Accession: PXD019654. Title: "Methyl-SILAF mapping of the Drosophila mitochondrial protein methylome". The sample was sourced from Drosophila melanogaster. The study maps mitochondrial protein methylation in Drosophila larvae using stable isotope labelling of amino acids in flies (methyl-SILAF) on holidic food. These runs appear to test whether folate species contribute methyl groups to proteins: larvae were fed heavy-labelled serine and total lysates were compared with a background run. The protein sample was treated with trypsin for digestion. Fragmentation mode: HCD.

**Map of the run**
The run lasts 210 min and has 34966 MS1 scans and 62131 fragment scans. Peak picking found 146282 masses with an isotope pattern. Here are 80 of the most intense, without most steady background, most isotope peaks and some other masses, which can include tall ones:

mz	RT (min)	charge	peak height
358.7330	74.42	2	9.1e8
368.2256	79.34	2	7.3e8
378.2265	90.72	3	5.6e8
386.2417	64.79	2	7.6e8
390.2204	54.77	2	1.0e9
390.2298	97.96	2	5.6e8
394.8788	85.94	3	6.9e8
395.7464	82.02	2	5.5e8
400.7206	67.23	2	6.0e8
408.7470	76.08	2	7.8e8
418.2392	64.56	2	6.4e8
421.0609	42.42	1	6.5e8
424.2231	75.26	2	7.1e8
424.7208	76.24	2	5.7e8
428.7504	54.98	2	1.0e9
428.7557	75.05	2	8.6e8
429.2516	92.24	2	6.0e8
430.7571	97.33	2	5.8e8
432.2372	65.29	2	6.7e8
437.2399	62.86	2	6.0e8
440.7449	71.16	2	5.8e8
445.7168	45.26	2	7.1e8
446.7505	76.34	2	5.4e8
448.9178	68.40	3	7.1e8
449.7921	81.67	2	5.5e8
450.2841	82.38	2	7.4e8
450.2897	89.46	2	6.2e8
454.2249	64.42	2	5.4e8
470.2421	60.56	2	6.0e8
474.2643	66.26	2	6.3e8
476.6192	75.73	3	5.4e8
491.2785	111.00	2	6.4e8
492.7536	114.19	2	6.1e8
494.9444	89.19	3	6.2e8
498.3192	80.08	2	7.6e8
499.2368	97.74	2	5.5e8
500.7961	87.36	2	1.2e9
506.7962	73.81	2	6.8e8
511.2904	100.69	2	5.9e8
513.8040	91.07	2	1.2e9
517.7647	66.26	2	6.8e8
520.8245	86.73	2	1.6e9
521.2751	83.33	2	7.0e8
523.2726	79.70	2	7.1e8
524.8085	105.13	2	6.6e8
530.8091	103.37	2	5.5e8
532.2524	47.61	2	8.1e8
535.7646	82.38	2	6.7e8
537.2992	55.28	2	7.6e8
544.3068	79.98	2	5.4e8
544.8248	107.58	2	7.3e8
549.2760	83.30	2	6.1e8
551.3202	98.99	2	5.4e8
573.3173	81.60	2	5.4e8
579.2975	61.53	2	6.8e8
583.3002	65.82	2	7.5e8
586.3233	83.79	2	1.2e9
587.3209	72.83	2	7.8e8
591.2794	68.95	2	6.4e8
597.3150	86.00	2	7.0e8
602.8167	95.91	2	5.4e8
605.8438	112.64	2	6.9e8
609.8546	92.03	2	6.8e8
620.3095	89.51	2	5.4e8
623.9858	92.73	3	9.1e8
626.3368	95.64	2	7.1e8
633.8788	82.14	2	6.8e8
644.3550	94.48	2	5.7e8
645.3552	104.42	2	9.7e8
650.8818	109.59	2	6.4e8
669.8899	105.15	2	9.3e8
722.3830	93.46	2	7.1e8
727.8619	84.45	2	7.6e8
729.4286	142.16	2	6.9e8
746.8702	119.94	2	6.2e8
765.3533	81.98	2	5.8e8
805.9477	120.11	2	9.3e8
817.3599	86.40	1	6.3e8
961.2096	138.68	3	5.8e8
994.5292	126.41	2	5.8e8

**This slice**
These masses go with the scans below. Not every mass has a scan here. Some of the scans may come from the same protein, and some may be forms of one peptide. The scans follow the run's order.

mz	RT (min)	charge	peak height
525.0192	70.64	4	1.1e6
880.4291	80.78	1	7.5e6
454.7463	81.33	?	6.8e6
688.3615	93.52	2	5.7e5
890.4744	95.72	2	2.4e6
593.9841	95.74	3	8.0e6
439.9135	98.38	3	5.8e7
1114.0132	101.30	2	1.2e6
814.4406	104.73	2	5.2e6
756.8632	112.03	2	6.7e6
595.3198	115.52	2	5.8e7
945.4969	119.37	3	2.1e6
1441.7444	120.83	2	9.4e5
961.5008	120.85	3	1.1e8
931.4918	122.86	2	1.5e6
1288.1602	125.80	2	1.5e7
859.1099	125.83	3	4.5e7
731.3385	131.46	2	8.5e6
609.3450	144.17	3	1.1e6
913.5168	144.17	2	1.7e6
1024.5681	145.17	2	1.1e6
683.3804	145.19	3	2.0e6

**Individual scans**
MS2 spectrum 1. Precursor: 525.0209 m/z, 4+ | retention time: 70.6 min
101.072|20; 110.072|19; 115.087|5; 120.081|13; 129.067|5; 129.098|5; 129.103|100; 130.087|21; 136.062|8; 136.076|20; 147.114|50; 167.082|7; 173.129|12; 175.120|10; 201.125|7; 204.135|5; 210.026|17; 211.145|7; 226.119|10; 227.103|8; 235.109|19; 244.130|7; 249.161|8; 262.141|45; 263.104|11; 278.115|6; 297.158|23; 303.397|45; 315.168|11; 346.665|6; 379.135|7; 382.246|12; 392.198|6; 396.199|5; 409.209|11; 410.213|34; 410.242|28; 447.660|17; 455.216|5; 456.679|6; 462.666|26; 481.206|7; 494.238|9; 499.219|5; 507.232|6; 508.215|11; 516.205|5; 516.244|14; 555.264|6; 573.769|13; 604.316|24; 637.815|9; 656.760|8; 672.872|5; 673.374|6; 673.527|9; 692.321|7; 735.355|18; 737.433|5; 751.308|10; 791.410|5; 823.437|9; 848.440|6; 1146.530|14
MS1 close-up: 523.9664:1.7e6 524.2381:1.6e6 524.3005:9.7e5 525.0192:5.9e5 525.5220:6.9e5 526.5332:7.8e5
Top hit: KGDQSPPLKPEEVHYNMK
Certainty: strong
Protein: Sideroflexin-2 (Sfxn2, Q9VVW3)
Peak identities: {"101.072": "immonium Q", "110.072": "immonium H", "129.103": "y1-H2O", "130.087": "y1-NH3", "136.076": "immonium Y", "147.114": "y1", "346.665": "y5++", "392.198": "y3", "396.199": "y6++", "455.216": "internal-PEEV", "499.219": "b5-NH3", "516.244": "b5", "555.264": "y4", "573.769": "y9++", "637.815": "y10++", "692.321": "y5", "791.410": "y13++", "823.437": "b8", "1146.530": "y9"}

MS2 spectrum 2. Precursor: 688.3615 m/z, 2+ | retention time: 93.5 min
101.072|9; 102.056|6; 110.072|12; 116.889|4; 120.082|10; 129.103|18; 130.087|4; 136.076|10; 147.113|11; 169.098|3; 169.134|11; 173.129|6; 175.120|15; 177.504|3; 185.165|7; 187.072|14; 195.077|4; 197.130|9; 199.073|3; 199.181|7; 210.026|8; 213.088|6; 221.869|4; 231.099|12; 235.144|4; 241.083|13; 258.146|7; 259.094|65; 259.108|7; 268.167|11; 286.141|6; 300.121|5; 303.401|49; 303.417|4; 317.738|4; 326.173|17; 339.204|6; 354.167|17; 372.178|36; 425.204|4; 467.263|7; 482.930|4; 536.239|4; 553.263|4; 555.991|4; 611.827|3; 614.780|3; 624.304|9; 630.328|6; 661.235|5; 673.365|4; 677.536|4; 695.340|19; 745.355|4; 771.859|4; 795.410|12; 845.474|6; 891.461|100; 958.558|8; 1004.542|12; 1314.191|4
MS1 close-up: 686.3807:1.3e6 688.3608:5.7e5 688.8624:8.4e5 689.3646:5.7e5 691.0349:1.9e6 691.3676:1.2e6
Top hit: EEIIPVAAQYDK
Certainty: very strong
Protein: Medium-chain specific acyl-CoA dehydrogenase, mitochondrial (Mcad, Q9VSA3)
Peak identities: {"101.072": "immonium Q", "102.056": "a1", "129.103": "y1-H2O", "130.087": "y1-NH3", "136.076": "immonium Y", "147.113": "y1", "169.134": "internal-PV-CO", "197.130": "internal-PV", "231.099": "a2", "241.083": "b2-H2O", "259.094": "b2", "268.167": "internal-PVA", "339.204": "internal-PVAA", "354.167": "b3-H2O", "372.178": "b3", "425.204": "y3", "467.263": "internal-PVAAQ", "536.239": "y4-NH3", "553.263": "y4", "624.304": "y5", "630.328": "internal-PVAAQY", "695.340": "y6", "891.461": "y8", "1004.542": "y9"}

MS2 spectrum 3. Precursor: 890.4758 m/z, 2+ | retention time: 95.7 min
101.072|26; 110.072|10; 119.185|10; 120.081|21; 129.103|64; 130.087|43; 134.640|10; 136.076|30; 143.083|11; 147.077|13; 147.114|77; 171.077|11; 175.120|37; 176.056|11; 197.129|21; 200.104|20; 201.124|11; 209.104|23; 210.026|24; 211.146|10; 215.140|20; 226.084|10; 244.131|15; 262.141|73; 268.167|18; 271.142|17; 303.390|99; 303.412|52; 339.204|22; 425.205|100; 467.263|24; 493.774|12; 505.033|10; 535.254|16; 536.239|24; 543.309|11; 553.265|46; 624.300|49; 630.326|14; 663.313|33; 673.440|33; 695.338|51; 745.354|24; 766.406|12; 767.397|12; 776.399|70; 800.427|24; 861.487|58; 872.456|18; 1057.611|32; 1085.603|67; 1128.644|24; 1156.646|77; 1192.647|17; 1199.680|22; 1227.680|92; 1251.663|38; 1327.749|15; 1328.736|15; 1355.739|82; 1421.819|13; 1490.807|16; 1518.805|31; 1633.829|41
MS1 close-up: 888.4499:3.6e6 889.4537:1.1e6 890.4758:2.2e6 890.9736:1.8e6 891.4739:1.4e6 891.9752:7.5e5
Compared with scan 2, this peptide measures about 404.23 Da heavier. Shared peaks include scan 2's y1, y3, y4, y5 and y6. Moved by the same mass: that scan's b2 to 663.313 (b5 here), b3 to 776.399 (b6 here).
Top hit: FTREEIIPVAAQYDK
Certainty: very strong
Protein: Medium-chain specific acyl-CoA dehydrogenase, mitochondrial (Mcad, Q9VSA3)
Peak identities: {"101.072": "immonium Q", "120.081": "immonium F", "129.103": "y1-H2O", "130.087": "y1-NH3", "136.076": "immonium Y", "143.083": "internal-AA", "147.114": "y1", "197.129": "internal-PV", "200.104": "internal-AQ", "211.146": "internal-IP", "244.131": "y2-H2O", "262.141": "y2", "268.167": "internal-PVA", "271.142": "internal-AAQ", "339.204": "internal-PVAA", "425.205": "y3", "467.263": "internal-PVAAQ", "493.774": "b8++", "535.254": "y4-H2O", "536.239": "y4-NH3", "543.309": "b9++", "553.265": "y4", "624.300": "y5", "630.326": "internal-PVAAQY", "663.313": "b5", "695.338": "y6", "766.406": "y13++", "776.399": "b6", "872.456": "b7-NH3", "1057.611": "a9", "1085.603": "b9", "1128.644": "a10", "1156.646": "b10", "1199.680": "a11", "1227.680": "b11", "1327.749": "a12", "1355.739": "b12", "1490.807": "a13", "1518.805": "b13", "1633.829": "b14"}

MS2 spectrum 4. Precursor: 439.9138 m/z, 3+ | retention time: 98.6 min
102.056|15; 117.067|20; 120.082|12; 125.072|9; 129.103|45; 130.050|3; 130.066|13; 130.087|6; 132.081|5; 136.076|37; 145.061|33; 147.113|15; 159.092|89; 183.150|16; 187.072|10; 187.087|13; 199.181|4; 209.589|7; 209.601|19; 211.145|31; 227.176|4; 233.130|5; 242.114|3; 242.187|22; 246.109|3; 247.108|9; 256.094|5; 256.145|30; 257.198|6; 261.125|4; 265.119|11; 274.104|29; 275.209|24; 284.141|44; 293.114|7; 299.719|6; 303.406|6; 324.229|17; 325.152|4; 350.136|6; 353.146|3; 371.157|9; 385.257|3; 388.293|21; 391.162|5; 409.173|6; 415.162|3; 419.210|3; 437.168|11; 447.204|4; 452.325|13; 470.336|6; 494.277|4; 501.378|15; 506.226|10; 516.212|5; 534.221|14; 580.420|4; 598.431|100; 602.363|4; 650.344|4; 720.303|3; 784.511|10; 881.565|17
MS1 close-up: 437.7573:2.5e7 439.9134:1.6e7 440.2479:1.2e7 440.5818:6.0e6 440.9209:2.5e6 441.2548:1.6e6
Top hit: SGEYPWPIIKK
Certainty: very strong
Protein: Medium-chain specific acyl-CoA dehydrogenase, mitochondrial (Mcad, Q9VSA3)
Peak identities: {"102.056": "immonium E", "117.067": "a2", "129.103": "y1-H2O", "130.087": "y1-NH3", "136.076": "immonium Y", "145.061": "b2", "147.113": "y1", "159.092": "immonium W", "183.150": "internal-PI-CO", "187.072": "internal-GE", "199.181": "internal-II-CO", "211.145": "internal-PI", "227.176": "internal-II", "233.130": "internal-YP-CO", "242.187": "internal-IK", "246.109": "a3", "256.094": "b3-H2O", "256.145": "internal-PW-CO", "257.198": "y2-H2O", "261.125": "internal-YP", "265.119": "internal-EY-CO", "274.104": "b3", "275.209": "y2", "284.141": "internal-PW", "293.114": "internal-EY", "299.719": "y5++", "324.229": "internal-PII", "350.136": "internal-GEY", "388.293": "y3", "409.173": "a4", "437.168": "b4", "447.204": "internal-YPW", "452.325": "internal-PIIK", "494.277": "internal-PWPI", "501.378": "y4", "506.226": "a5", "516.212": "b5-H2O", "534.221": "b5", "598.431": "y5", "720.303": "b6", "784.511": "y6", "881.565": "y7"}

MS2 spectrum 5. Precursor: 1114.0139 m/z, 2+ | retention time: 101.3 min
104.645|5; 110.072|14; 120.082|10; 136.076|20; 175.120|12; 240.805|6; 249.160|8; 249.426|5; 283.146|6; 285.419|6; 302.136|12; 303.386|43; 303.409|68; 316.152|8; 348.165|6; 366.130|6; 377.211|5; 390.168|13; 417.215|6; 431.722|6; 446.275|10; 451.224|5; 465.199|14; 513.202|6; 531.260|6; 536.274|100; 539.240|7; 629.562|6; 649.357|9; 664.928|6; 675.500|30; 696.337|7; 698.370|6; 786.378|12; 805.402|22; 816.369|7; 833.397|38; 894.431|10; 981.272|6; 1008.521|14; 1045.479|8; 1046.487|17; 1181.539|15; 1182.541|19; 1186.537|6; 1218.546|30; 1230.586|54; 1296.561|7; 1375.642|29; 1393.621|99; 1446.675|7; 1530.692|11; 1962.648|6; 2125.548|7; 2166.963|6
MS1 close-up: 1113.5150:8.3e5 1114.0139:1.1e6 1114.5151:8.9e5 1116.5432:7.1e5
Top hit: LYNSAFHPDTGELQNFC(cam)GR selected as M+1
Certainty: strong
Protein: Sideroflexin-2 (Sfxn2, Q9VVW3)
Peak identities: {"110.072": "immonium H", "120.082": "immonium F", "136.076": "immonium Y", "175.120": "y1", "249.160": "a2", "531.260": "b5-H2O", "539.240": "y4", "696.337": "b6", "805.402": "a7", "816.369": "b7-NH3", "833.397": "b7", "894.431": "y7", "1045.479": "b9", "1046.487": "b9 isotope", "1181.539": "y10", "1182.541": "y10 isotope", "1296.561": "y11", "1393.621": "y12", "1530.692": "y13"}

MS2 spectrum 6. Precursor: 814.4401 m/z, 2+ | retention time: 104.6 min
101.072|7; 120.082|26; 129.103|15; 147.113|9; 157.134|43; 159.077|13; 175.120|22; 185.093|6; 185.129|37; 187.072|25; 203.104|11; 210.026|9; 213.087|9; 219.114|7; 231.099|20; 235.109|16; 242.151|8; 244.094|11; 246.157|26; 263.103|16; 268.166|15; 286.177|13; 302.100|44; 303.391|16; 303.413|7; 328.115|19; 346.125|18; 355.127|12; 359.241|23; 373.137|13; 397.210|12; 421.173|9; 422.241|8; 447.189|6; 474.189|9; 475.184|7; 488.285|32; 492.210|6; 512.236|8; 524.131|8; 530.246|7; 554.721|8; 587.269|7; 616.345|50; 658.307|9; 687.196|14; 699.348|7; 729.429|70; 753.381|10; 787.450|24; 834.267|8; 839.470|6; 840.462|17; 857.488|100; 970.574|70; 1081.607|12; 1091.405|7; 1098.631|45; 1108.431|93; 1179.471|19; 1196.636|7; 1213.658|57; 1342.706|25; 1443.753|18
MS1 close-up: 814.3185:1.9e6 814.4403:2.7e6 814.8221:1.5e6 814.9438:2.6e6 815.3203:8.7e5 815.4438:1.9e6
Top hit: ALTEDQLQLQELAR
Certainty: very strong
Protein: Medium-chain specific acyl-CoA dehydrogenase, mitochondrial (Mcad, Q9VSA3)
Peak identities: {"101.072": "immonium Q", "157.134": "a2", "175.120": "y1", "185.129": "b2", "203.104": "internal-TE-CO", "213.087": "internal-TE-H2O", "231.099": "internal-TE", "242.151": "internal-QL", "244.094": "internal-DQ", "246.157": "y2", "268.166": "b3-H2O", "286.177": "b3", "328.115": "internal-TED-H2O", "346.125": "internal-TED", "355.127": "internal-EDQ-H2O", "359.241": "y3", "373.137": "internal-EDQ", "397.210": "b4-H2O", "474.189": "internal-TEDQ", "488.285": "y4", "512.236": "b5-H2O", "530.246": "b5", "616.345": "y5", "658.307": "b6", "729.429": "y6", "753.381": "b7-H2O", "839.470": "y7-H2O", "840.462": "y7-NH3", "857.488": "y7", "970.574": "y8", "1081.607": "y9-NH3", "1098.631": "y9", "1196.636": "y10-NH3", "1213.658": "y10", "1342.706": "y11", "1443.753": "y12"}

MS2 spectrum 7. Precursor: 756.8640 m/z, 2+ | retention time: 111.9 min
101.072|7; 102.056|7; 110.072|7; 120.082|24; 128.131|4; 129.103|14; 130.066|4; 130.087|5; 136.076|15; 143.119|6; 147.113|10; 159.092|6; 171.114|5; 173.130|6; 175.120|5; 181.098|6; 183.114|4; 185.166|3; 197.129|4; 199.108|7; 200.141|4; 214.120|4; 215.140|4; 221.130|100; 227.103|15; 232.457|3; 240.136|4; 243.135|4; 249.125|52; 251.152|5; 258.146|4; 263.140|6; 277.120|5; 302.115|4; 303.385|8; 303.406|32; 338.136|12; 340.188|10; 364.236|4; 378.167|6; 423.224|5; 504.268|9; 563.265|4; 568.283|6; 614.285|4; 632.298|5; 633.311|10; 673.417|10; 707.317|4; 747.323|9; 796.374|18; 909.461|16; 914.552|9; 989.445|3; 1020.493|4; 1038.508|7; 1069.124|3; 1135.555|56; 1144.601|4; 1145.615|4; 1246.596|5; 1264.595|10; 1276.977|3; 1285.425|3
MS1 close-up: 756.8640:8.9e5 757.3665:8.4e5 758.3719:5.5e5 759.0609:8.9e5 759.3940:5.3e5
Top hit: TFEPELYEDLEK
Certainty: very strong
Protein: Sideroflexin-2 (Sfxn2, Q9VVW3)
Peak identities: {"102.056": "immonium E", "120.082": "immonium F", "129.103": "y1-H2O", "130.087": "y1-NH3", "136.076": "immonium Y", "147.113": "y1", "199.108": "internal-EP-CO", "215.140": "internal-EL-CO", "221.130": "a2", "227.103": "internal-EP", "243.135": "internal-EL", "249.125": "b2", "258.146": "y2-H2O", "277.120": "internal-FE", "340.188": "internal-PEL", "378.167": "b3", "504.268": "y4", "568.283": "y9++", "632.298": "internal-PELYE", "633.311": "y5", "747.323": "internal-PELYED", "796.374": "y6", "909.461": "y7", "1020.493": "y8-H2O", "1038.508": "y8", "1135.555": "y9", "1246.596": "y10-H2O", "1264.595": "y10"}

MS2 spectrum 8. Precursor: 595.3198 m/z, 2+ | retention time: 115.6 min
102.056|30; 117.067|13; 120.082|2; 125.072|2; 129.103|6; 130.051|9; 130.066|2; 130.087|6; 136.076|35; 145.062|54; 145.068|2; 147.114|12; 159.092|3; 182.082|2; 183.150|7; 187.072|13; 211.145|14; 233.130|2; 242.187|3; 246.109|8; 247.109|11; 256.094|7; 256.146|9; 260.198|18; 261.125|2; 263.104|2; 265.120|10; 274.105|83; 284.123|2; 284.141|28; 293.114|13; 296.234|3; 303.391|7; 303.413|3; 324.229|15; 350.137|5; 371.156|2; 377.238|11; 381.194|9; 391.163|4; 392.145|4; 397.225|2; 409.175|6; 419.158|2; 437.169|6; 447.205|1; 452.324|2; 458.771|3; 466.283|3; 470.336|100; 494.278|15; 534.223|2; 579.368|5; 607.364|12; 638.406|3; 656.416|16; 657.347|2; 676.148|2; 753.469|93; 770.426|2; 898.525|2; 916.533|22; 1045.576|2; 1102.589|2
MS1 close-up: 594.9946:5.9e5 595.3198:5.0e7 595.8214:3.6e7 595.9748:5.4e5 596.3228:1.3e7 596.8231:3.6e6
Against scan 4, this peptide measures about 128.09 Da lighter. Shared peaks include scan 4's b2, b3, b4, b5 and y1. Shifted by that mass: that scan's y3 to 260.198 (y2 here), y5 to 470.336 (y4 here), y6 to 656.416 (y5 here), y7 to 753.469 (y6 here).
Top hit: SGEYPWPIIK
Certainty: very strong
Protein: Medium-chain specific acyl-CoA dehydrogenase, mitochondrial (Mcad, Q9VSA3)
Peak identities: {"102.056": "immonium E", "117.067": "a2", "129.103": "y1-H2O", "130.087": "y1-NH3", "136.076": "immonium Y", "145.062": "b2", "147.114": "y1", "159.092": "immonium W", "183.150": "internal-PI-CO", "187.072": "internal-GE", "211.145": "internal-PI", "233.130": "internal-YP-CO", "242.187": "y2-H2O", "246.109": "a3", "256.094": "b3-H2O", "256.146": "internal-PW-CO", "260.198": "y2", "261.125": "internal-YP", "265.120": "internal-EY-CO", "274.105": "b3", "284.141": "internal-PW", "293.114": "internal-EY", "324.229": "internal-PII", "350.137": "internal-GEY", "377.238": "y6++", "381.194": "internal-PWP", "397.225": "internal-WPI", "409.175": "a4", "419.158": "b4-H2O", "437.169": "b4", "447.205": "internal-YPW", "452.324": "y4-H2O", "458.771": "y7++", "470.336": "y4", "494.278": "internal-PWPI", "534.223": "b5", "607.364": "internal-PWPII", "656.416": "y5", "753.469": "y6", "916.533": "y7", "1045.576": "y8", "1102.589": "y9"}

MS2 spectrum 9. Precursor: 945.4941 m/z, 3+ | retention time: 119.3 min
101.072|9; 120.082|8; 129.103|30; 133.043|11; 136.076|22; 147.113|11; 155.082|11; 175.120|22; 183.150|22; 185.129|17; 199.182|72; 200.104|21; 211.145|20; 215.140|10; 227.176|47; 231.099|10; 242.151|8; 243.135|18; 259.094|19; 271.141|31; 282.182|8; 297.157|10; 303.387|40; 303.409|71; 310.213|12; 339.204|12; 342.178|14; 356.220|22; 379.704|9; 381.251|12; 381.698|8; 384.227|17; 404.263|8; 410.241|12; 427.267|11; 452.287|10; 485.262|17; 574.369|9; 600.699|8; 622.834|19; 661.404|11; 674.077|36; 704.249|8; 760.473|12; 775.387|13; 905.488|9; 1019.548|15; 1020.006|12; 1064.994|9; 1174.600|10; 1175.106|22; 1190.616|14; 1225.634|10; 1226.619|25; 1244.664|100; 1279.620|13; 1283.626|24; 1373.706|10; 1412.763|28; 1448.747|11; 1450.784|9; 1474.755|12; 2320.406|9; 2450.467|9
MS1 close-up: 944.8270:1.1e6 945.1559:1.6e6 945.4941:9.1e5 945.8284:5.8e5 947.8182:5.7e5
Top hit: LLEEPLVAAYC(cam)VTEPGAGSDVSGIKTR selected as M+2
Certainty: very strong
Protein: Medium-chain specific acyl-CoA dehydrogenase, mitochondrial (Mcad, Q9VSA3)
Peak identities: {"133.043": "immonium C(cam)", "136.076": "immonium Y", "175.120": "y1", "199.182": "a2", "227.176": "b2", "242.151": "internal-VAA", "310.213": "internal-PLV", "356.220": "b3", "381.251": "internal-PLVA", "404.263": "y3", "452.287": "internal-PLVAA", "485.262": "b4", "574.369": "y5", "622.834": "y13++", "661.404": "y6", "760.473": "y7", "1019.548": "y10", "1020.006": "y20++", "1174.600": "y23++", "1175.106": "y23++ isotope", "1244.664": "y13", "1373.706": "y14", "1474.755": "y15"}

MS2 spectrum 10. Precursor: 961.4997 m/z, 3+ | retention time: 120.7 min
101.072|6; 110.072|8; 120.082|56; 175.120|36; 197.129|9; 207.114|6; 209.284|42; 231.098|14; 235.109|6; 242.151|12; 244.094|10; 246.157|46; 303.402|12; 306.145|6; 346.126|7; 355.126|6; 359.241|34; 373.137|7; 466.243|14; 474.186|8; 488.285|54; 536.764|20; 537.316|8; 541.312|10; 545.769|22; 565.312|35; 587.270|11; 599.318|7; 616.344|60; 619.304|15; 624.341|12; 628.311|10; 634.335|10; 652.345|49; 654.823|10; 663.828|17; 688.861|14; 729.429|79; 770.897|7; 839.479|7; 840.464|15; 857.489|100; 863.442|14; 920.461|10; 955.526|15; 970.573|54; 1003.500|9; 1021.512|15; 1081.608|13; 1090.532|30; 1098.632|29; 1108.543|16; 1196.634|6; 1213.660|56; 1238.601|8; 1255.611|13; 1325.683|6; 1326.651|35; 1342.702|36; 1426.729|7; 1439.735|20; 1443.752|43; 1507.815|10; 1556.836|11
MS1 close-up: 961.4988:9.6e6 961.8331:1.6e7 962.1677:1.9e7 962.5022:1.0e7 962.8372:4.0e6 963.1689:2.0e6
Against scan 6, this peptide measures about 1254.61 Da heavier. Shared peaks include that scan's y5, y6, y7, y8, y9, y10, y11 and y12. Shifted by that mass: scan 6's b2 to 1439.735 (b15 here).
Top hit: AAVSHVSPNGTSFALTEDQLQLQELAR
Certainty: very strong
Protein: Medium-chain specific acyl-CoA dehydrogenase, mitochondrial (Mcad, Q9VSA3)
Peak identities: {"101.072": "immonium Q", "110.072": "immonium H", "120.082": "immonium F", "175.120": "y1", "207.114": "internal-SF-CO", "231.098": "internal-TE", "235.109": "internal-SF", "242.151": "b3", "244.094": "internal-DQ", "246.157": "y2", "306.145": "internal-SFA", "346.126": "internal-TED", "355.126": "internal-EDQ-H2O", "359.241": "y3", "373.137": "internal-EDQ", "466.243": "b5", "474.186": "internal-TEDQ", "488.285": "y4", "537.316": "a6", "541.312": "y9-NH3++", "545.769": "b12-H2O++", "565.312": "b6", "599.318": "y5-NH3", "616.344": "y5", "619.304": "b13-H2O++", "628.311": "b13++", "634.335": "b7-H2O", "652.345": "b7", "654.823": "b14-H2O++", "663.828": "b14++", "729.429": "y6", "770.897": "b16++", "839.479": "y7-H2O", "840.464": "y7-NH3", "857.489": "y7", "863.442": "b9", "920.461": "b10", "970.573": "y8", "1003.500": "b11-H2O", "1021.512": "b11", "1081.608": "y9-NH3", "1090.532": "b12-H2O", "1098.632": "y9", "1108.543": "b12", "1196.634": "y10-NH3", "1213.660": "y10", "1255.611": "b13", "1325.683": "y11-NH3", "1326.651": "b14", "1342.702": "y11", "1426.729": "y12-NH3", "1439.735": "b15", "1443.752": "y12", "1556.836": "y13"}

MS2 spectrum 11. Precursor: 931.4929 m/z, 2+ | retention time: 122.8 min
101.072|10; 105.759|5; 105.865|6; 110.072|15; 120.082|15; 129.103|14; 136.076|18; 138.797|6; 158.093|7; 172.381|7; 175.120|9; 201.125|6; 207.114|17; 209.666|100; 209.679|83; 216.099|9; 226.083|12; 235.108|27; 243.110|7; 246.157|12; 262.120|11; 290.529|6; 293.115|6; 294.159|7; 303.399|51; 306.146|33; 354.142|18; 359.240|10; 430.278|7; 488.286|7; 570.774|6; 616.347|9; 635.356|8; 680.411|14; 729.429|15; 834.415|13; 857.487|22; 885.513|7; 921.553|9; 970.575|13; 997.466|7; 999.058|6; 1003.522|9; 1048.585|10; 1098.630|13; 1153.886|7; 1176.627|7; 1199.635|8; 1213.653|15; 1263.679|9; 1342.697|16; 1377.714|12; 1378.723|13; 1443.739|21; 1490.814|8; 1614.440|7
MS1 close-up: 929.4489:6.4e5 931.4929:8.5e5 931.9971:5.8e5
Relative to scan 6, this peptide measures about 234.11 Da heavier. Shared peaks include that scan's y5, y6, y7, y8, y9, y10, y11 and y12.
Top hit: SFALTEDQLQLQELAR
Certainty: very strong
Protein: Medium-chain specific acyl-CoA dehydrogenase, mitochondrial (Mcad, Q9VSA3)
Peak identities: {"101.072": "immonium Q", "120.082": "immonium F", "158.093": "y1-NH3", "175.120": "y1", "207.114": "a2", "235.108": "b2", "246.157": "y2", "306.146": "b3", "359.240": "y3", "488.286": "y4", "616.347": "y5", "729.429": "y6", "857.487": "y7", "970.575": "y8", "1098.630": "y9", "1213.653": "y10", "1342.697": "y11", "1443.739": "y12"}

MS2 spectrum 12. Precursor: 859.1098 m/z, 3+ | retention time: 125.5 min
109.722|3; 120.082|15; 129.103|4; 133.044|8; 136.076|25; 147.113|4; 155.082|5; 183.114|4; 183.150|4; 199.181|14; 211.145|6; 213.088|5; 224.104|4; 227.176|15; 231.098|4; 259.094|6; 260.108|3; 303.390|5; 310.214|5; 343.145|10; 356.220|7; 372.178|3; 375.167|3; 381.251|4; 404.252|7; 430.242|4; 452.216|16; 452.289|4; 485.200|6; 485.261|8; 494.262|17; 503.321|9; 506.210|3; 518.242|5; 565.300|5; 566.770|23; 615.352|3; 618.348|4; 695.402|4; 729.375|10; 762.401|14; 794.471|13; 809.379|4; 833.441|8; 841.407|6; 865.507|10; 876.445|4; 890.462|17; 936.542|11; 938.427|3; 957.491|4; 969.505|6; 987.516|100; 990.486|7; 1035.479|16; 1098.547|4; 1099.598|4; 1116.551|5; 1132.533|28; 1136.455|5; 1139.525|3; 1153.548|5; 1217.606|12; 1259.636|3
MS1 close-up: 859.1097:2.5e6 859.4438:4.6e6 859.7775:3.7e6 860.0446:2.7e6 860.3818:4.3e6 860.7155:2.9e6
Top hit: LLEEPLVAAYC(cam)VTEPGAGSDVSGIK
Certainty: very strong
Protein: Medium-chain specific acyl-CoA dehydrogenase, mitochondrial (Mcad, Q9VSA3)
Peak identities: {"129.103": "y1-H2O", "133.044": "immonium C(cam)", "136.076": "immonium Y", "147.113": "y1", "155.082": "internal-PG", "183.150": "internal-PL-CO", "199.181": "a2", "211.145": "internal-PL", "213.088": "internal-TE-H2O", "227.176": "b2", "231.098": "internal-TE", "259.094": "internal-EE", "260.108": "internal-C(cam)V", "310.214": "internal-PLV", "356.220": "b3", "372.178": "internal-LEE", "381.251": "internal-PLVA", "404.252": "y4", "452.289": "internal-PLVAA", "485.200": "internal-PGAGSD", "485.261": "b4", "494.262": "y11++", "503.321": "y5", "615.352": "internal-PLVAAY", "618.348": "y6", "695.402": "b6", "762.401": "y8", "794.471": "b7", "833.441": "y9", "865.507": "b8", "890.462": "y10", "936.542": "b9", "969.505": "y11-H2O", "987.516": "y11", "1098.547": "y12-H2O", "1116.551": "y12", "1217.606": "y13", "1259.636": "b11"}
Probably co-isolated: FLQMSSDDPDYFPPESDEFGVR, 3+, precursor 860.05. Ions: y7 809.379, y8 938.427, y9 1035.479, y10 1132.533, b10 1136.455

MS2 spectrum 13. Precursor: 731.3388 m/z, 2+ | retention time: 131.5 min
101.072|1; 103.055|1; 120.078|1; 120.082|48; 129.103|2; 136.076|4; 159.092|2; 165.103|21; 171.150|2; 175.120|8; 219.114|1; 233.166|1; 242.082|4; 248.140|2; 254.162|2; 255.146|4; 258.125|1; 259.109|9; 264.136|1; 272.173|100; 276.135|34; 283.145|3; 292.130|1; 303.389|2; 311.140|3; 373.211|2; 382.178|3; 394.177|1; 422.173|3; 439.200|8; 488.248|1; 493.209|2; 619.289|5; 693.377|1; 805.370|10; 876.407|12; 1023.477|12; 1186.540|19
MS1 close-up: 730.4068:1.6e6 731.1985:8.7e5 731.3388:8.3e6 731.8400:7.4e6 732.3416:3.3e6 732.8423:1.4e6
Top hit: FQYFAWMTDPR
Certainty: very strong
Protein: Sideroflexin-2 (Sfxn2, Q9VVW3)
Peak identities: {"101.072": "immonium Q", "120.082": "immonium F", "136.076": "immonium Y", "159.092": "immonium W", "175.120": "y1", "219.114": "internal-FA", "248.140": "a2", "254.162": "y2-H2O", "255.146": "y2-NH3", "258.125": "b2-H2O", "259.109": "b2-NH3", "264.136": "internal-QY-CO", "272.173": "y2", "276.135": "b2", "283.145": "internal-YF-CO", "292.130": "internal-QY", "311.140": "internal-YF", "382.178": "internal-YFA", "422.173": "b3-NH3", "439.200": "b3", "488.248": "y4", "619.289": "y5", "805.370": "y6", "876.407": "y7", "1023.477": "y8", "1186.540": "y9"}

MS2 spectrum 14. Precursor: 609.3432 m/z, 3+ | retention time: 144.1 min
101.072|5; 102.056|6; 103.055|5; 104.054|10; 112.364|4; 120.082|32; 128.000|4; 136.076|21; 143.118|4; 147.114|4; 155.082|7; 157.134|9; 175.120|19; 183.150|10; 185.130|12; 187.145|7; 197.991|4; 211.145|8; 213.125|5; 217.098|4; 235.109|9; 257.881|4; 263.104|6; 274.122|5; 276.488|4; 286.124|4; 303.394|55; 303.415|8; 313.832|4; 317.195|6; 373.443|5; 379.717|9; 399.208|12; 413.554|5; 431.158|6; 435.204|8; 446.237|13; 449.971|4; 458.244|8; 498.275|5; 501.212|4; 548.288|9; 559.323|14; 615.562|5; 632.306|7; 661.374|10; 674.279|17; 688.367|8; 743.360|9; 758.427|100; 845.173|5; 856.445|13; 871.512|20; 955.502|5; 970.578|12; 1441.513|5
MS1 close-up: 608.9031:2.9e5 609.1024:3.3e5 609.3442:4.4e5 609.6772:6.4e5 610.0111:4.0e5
Top hit: IAMAAPGMLVLPLIMER
Certainty: very strong
Protein: Sideroflexin-2 (Sfxn2, Q9VVW3)
Peak identities: {"102.056": "immonium E", "104.054": "immonium M", "155.082": "internal-PG", "157.134": "a2", "175.120": "y1", "183.150": "internal-LP-CO", "185.130": "b2", "211.145": "internal-LP", "274.122": "internal-AMA", "286.124": "internal-PGM", "379.717": "y6++", "399.208": "internal-PGML", "435.204": "y3", "458.244": "b5", "498.275": "internal-PGMLV", "548.288": "y4", "661.374": "y5", "743.360": "b8", "758.427": "y6", "856.445": "b9", "871.512": "y7", "970.578": "y8"}

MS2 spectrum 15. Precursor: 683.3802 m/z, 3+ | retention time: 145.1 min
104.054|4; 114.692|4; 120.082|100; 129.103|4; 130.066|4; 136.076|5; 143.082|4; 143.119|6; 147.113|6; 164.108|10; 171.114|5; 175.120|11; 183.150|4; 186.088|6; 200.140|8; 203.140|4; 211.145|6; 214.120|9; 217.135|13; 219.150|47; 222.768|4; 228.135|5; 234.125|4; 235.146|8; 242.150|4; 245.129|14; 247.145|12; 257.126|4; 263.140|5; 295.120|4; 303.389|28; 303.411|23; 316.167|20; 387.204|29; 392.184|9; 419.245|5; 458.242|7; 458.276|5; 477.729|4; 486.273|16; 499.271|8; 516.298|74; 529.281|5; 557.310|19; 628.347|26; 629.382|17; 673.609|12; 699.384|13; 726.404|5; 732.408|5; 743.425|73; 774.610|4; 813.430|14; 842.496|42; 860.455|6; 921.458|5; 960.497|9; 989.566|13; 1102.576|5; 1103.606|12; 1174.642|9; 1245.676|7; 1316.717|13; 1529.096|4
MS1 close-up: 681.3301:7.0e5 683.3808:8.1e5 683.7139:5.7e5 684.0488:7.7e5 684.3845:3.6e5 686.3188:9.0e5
Top hit: FVPFAAVAAANFVNIPLMR
Certainty: very strong
Protein: Sideroflexin-2 (Sfxn2, Q9VVW3)
Peak identities: {"104.054": "immonium M", "120.082": "immonium F", "143.082": "internal-AA", "143.119": "internal-AV-CO", "171.114": "internal-AV", "175.120": "y1", "183.150": "internal-IP-CO", "186.088": "internal-AN", "200.140": "internal-NI-CO", "211.145": "internal-IP", "214.120": "internal-VN", "217.135": "internal-PF-CO", "219.150": "a2", "228.135": "internal-NI", "242.150": "internal-AAV", "245.129": "internal-PF", "247.145": "b2", "257.126": "internal-AAN", "316.167": "internal-PFA", "387.204": "internal-PFAA", "419.245": "y3", "486.273": "internal-PFAAV", "499.271": "y4-NH3", "516.298": "y4", "557.310": "internal-PFAAVA", "629.382": "y5", "726.404": "y6-NH3", "732.408": "b7", "743.425": "y6", "842.496": "y7", "989.566": "y8", "1103.606": "y9", "1174.642": "y10", "1245.676": "y11", "1316.717": "y12"}

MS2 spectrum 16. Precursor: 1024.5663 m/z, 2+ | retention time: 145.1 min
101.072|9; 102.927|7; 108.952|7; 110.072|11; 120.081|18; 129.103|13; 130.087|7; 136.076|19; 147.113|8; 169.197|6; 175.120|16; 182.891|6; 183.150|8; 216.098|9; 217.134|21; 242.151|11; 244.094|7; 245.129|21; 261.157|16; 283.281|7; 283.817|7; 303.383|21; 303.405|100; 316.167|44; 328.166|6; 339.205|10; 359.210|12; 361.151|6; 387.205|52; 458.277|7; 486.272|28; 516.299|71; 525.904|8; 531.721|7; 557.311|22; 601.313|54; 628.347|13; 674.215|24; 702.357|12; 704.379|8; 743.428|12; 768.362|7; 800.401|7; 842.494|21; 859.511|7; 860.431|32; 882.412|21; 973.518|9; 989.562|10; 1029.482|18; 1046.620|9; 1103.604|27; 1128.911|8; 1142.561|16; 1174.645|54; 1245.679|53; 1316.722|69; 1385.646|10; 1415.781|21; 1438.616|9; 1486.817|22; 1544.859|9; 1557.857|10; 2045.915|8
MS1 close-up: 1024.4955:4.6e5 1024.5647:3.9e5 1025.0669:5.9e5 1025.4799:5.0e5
Same neutral mass as scan 15, at another charge and at about the same time. Shared peaks include that scan's y4, y6, y7, y8, y9, y10, y11 and y12.
Top hit: FVPFAAVAAANFVNIPLMR
Certainty: very strong
Protein: Sideroflexin-2 (Sfxn2, Q9VVW3)
Peak identities: {"120.081": "immonium F", "175.120": "y1", "242.151": "internal-AAV", "316.167": "internal-PFA", "387.205": "internal-PFAA", "486.272": "internal-PFAAV", "516.299": "y4", "557.311": "internal-PFAAVA", "743.428": "y6", "842.494": "y7", "989.562": "y8", "1103.604": "y9", "1174.645": "y10", "1245.679": "y11", "1316.722": "y12", "1415.781": "y13", "1486.817": "y14", "1557.857": "y15"}

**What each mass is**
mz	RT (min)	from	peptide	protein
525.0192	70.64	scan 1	KGDQSPPLKPEEVHYNMK	Sfxn2
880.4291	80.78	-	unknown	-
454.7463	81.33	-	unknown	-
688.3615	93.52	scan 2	EEIIPVAAQYDK	Mcad
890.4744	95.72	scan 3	FTREEIIPVAAQYDK	Mcad
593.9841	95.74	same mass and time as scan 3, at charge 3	FTREEIIPVAAQYDK	Mcad
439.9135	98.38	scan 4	SGEYPWPIIKK	Mcad
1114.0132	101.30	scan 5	LYNSAFHPDTGELQNFC(cam)GR selected as M+1	Sfxn2
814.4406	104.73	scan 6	ALTEDQLQLQELAR	Mcad
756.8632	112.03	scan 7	TFEPELYEDLEK	Sfxn2
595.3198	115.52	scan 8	SGEYPWPIIK	Mcad
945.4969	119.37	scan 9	LLEEPLVAAYC(cam)VTEPGAGSDVSGIKTR selected as M+2	Mcad
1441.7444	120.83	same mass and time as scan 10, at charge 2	AAVSHVSPNGTSFALTEDQLQLQELAR	Mcad
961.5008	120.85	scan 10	AAVSHVSPNGTSFALTEDQLQLQELAR	Mcad
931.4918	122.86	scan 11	SFALTEDQLQLQELAR	Mcad
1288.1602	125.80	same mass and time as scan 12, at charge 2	LLEEPLVAAYC(cam)VTEPGAGSDVSGIK	Mcad
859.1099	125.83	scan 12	LLEEPLVAAYC(cam)VTEPGAGSDVSGIK	Mcad
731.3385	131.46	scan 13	FQYFAWMTDPR	Sfxn2
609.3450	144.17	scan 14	IAMAAPGMLVLPLIMER	Sfxn2
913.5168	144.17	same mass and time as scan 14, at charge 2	IAMAAPGMLVLPLIMER	Sfxn2
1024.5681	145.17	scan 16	FVPFAAVAAANFVNIPLMR	Sfxn2
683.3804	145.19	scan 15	FVPFAAVAAANFVNIPLMR	Sfxn2

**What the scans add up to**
- Scans 1, 5, 7, 13, 14, 15 and 16: 6 peptides of Sideroflexin-2 (Sfxn2, Q9VVW3). These scans cover residues 24-34, 55-91, 179-197, 234-250 and 300-311 of its 327 residues.
- Scans 2, 3, 4, 6, 8, 9, 10, 11 and 12: 9 peptides of Medium-chain specific acyl-CoA dehydrogenase, mitochondrial (Mcad, Q9VSA3). These scans cover residues 23-49, 51-76 and 145-171 of its 419 residues.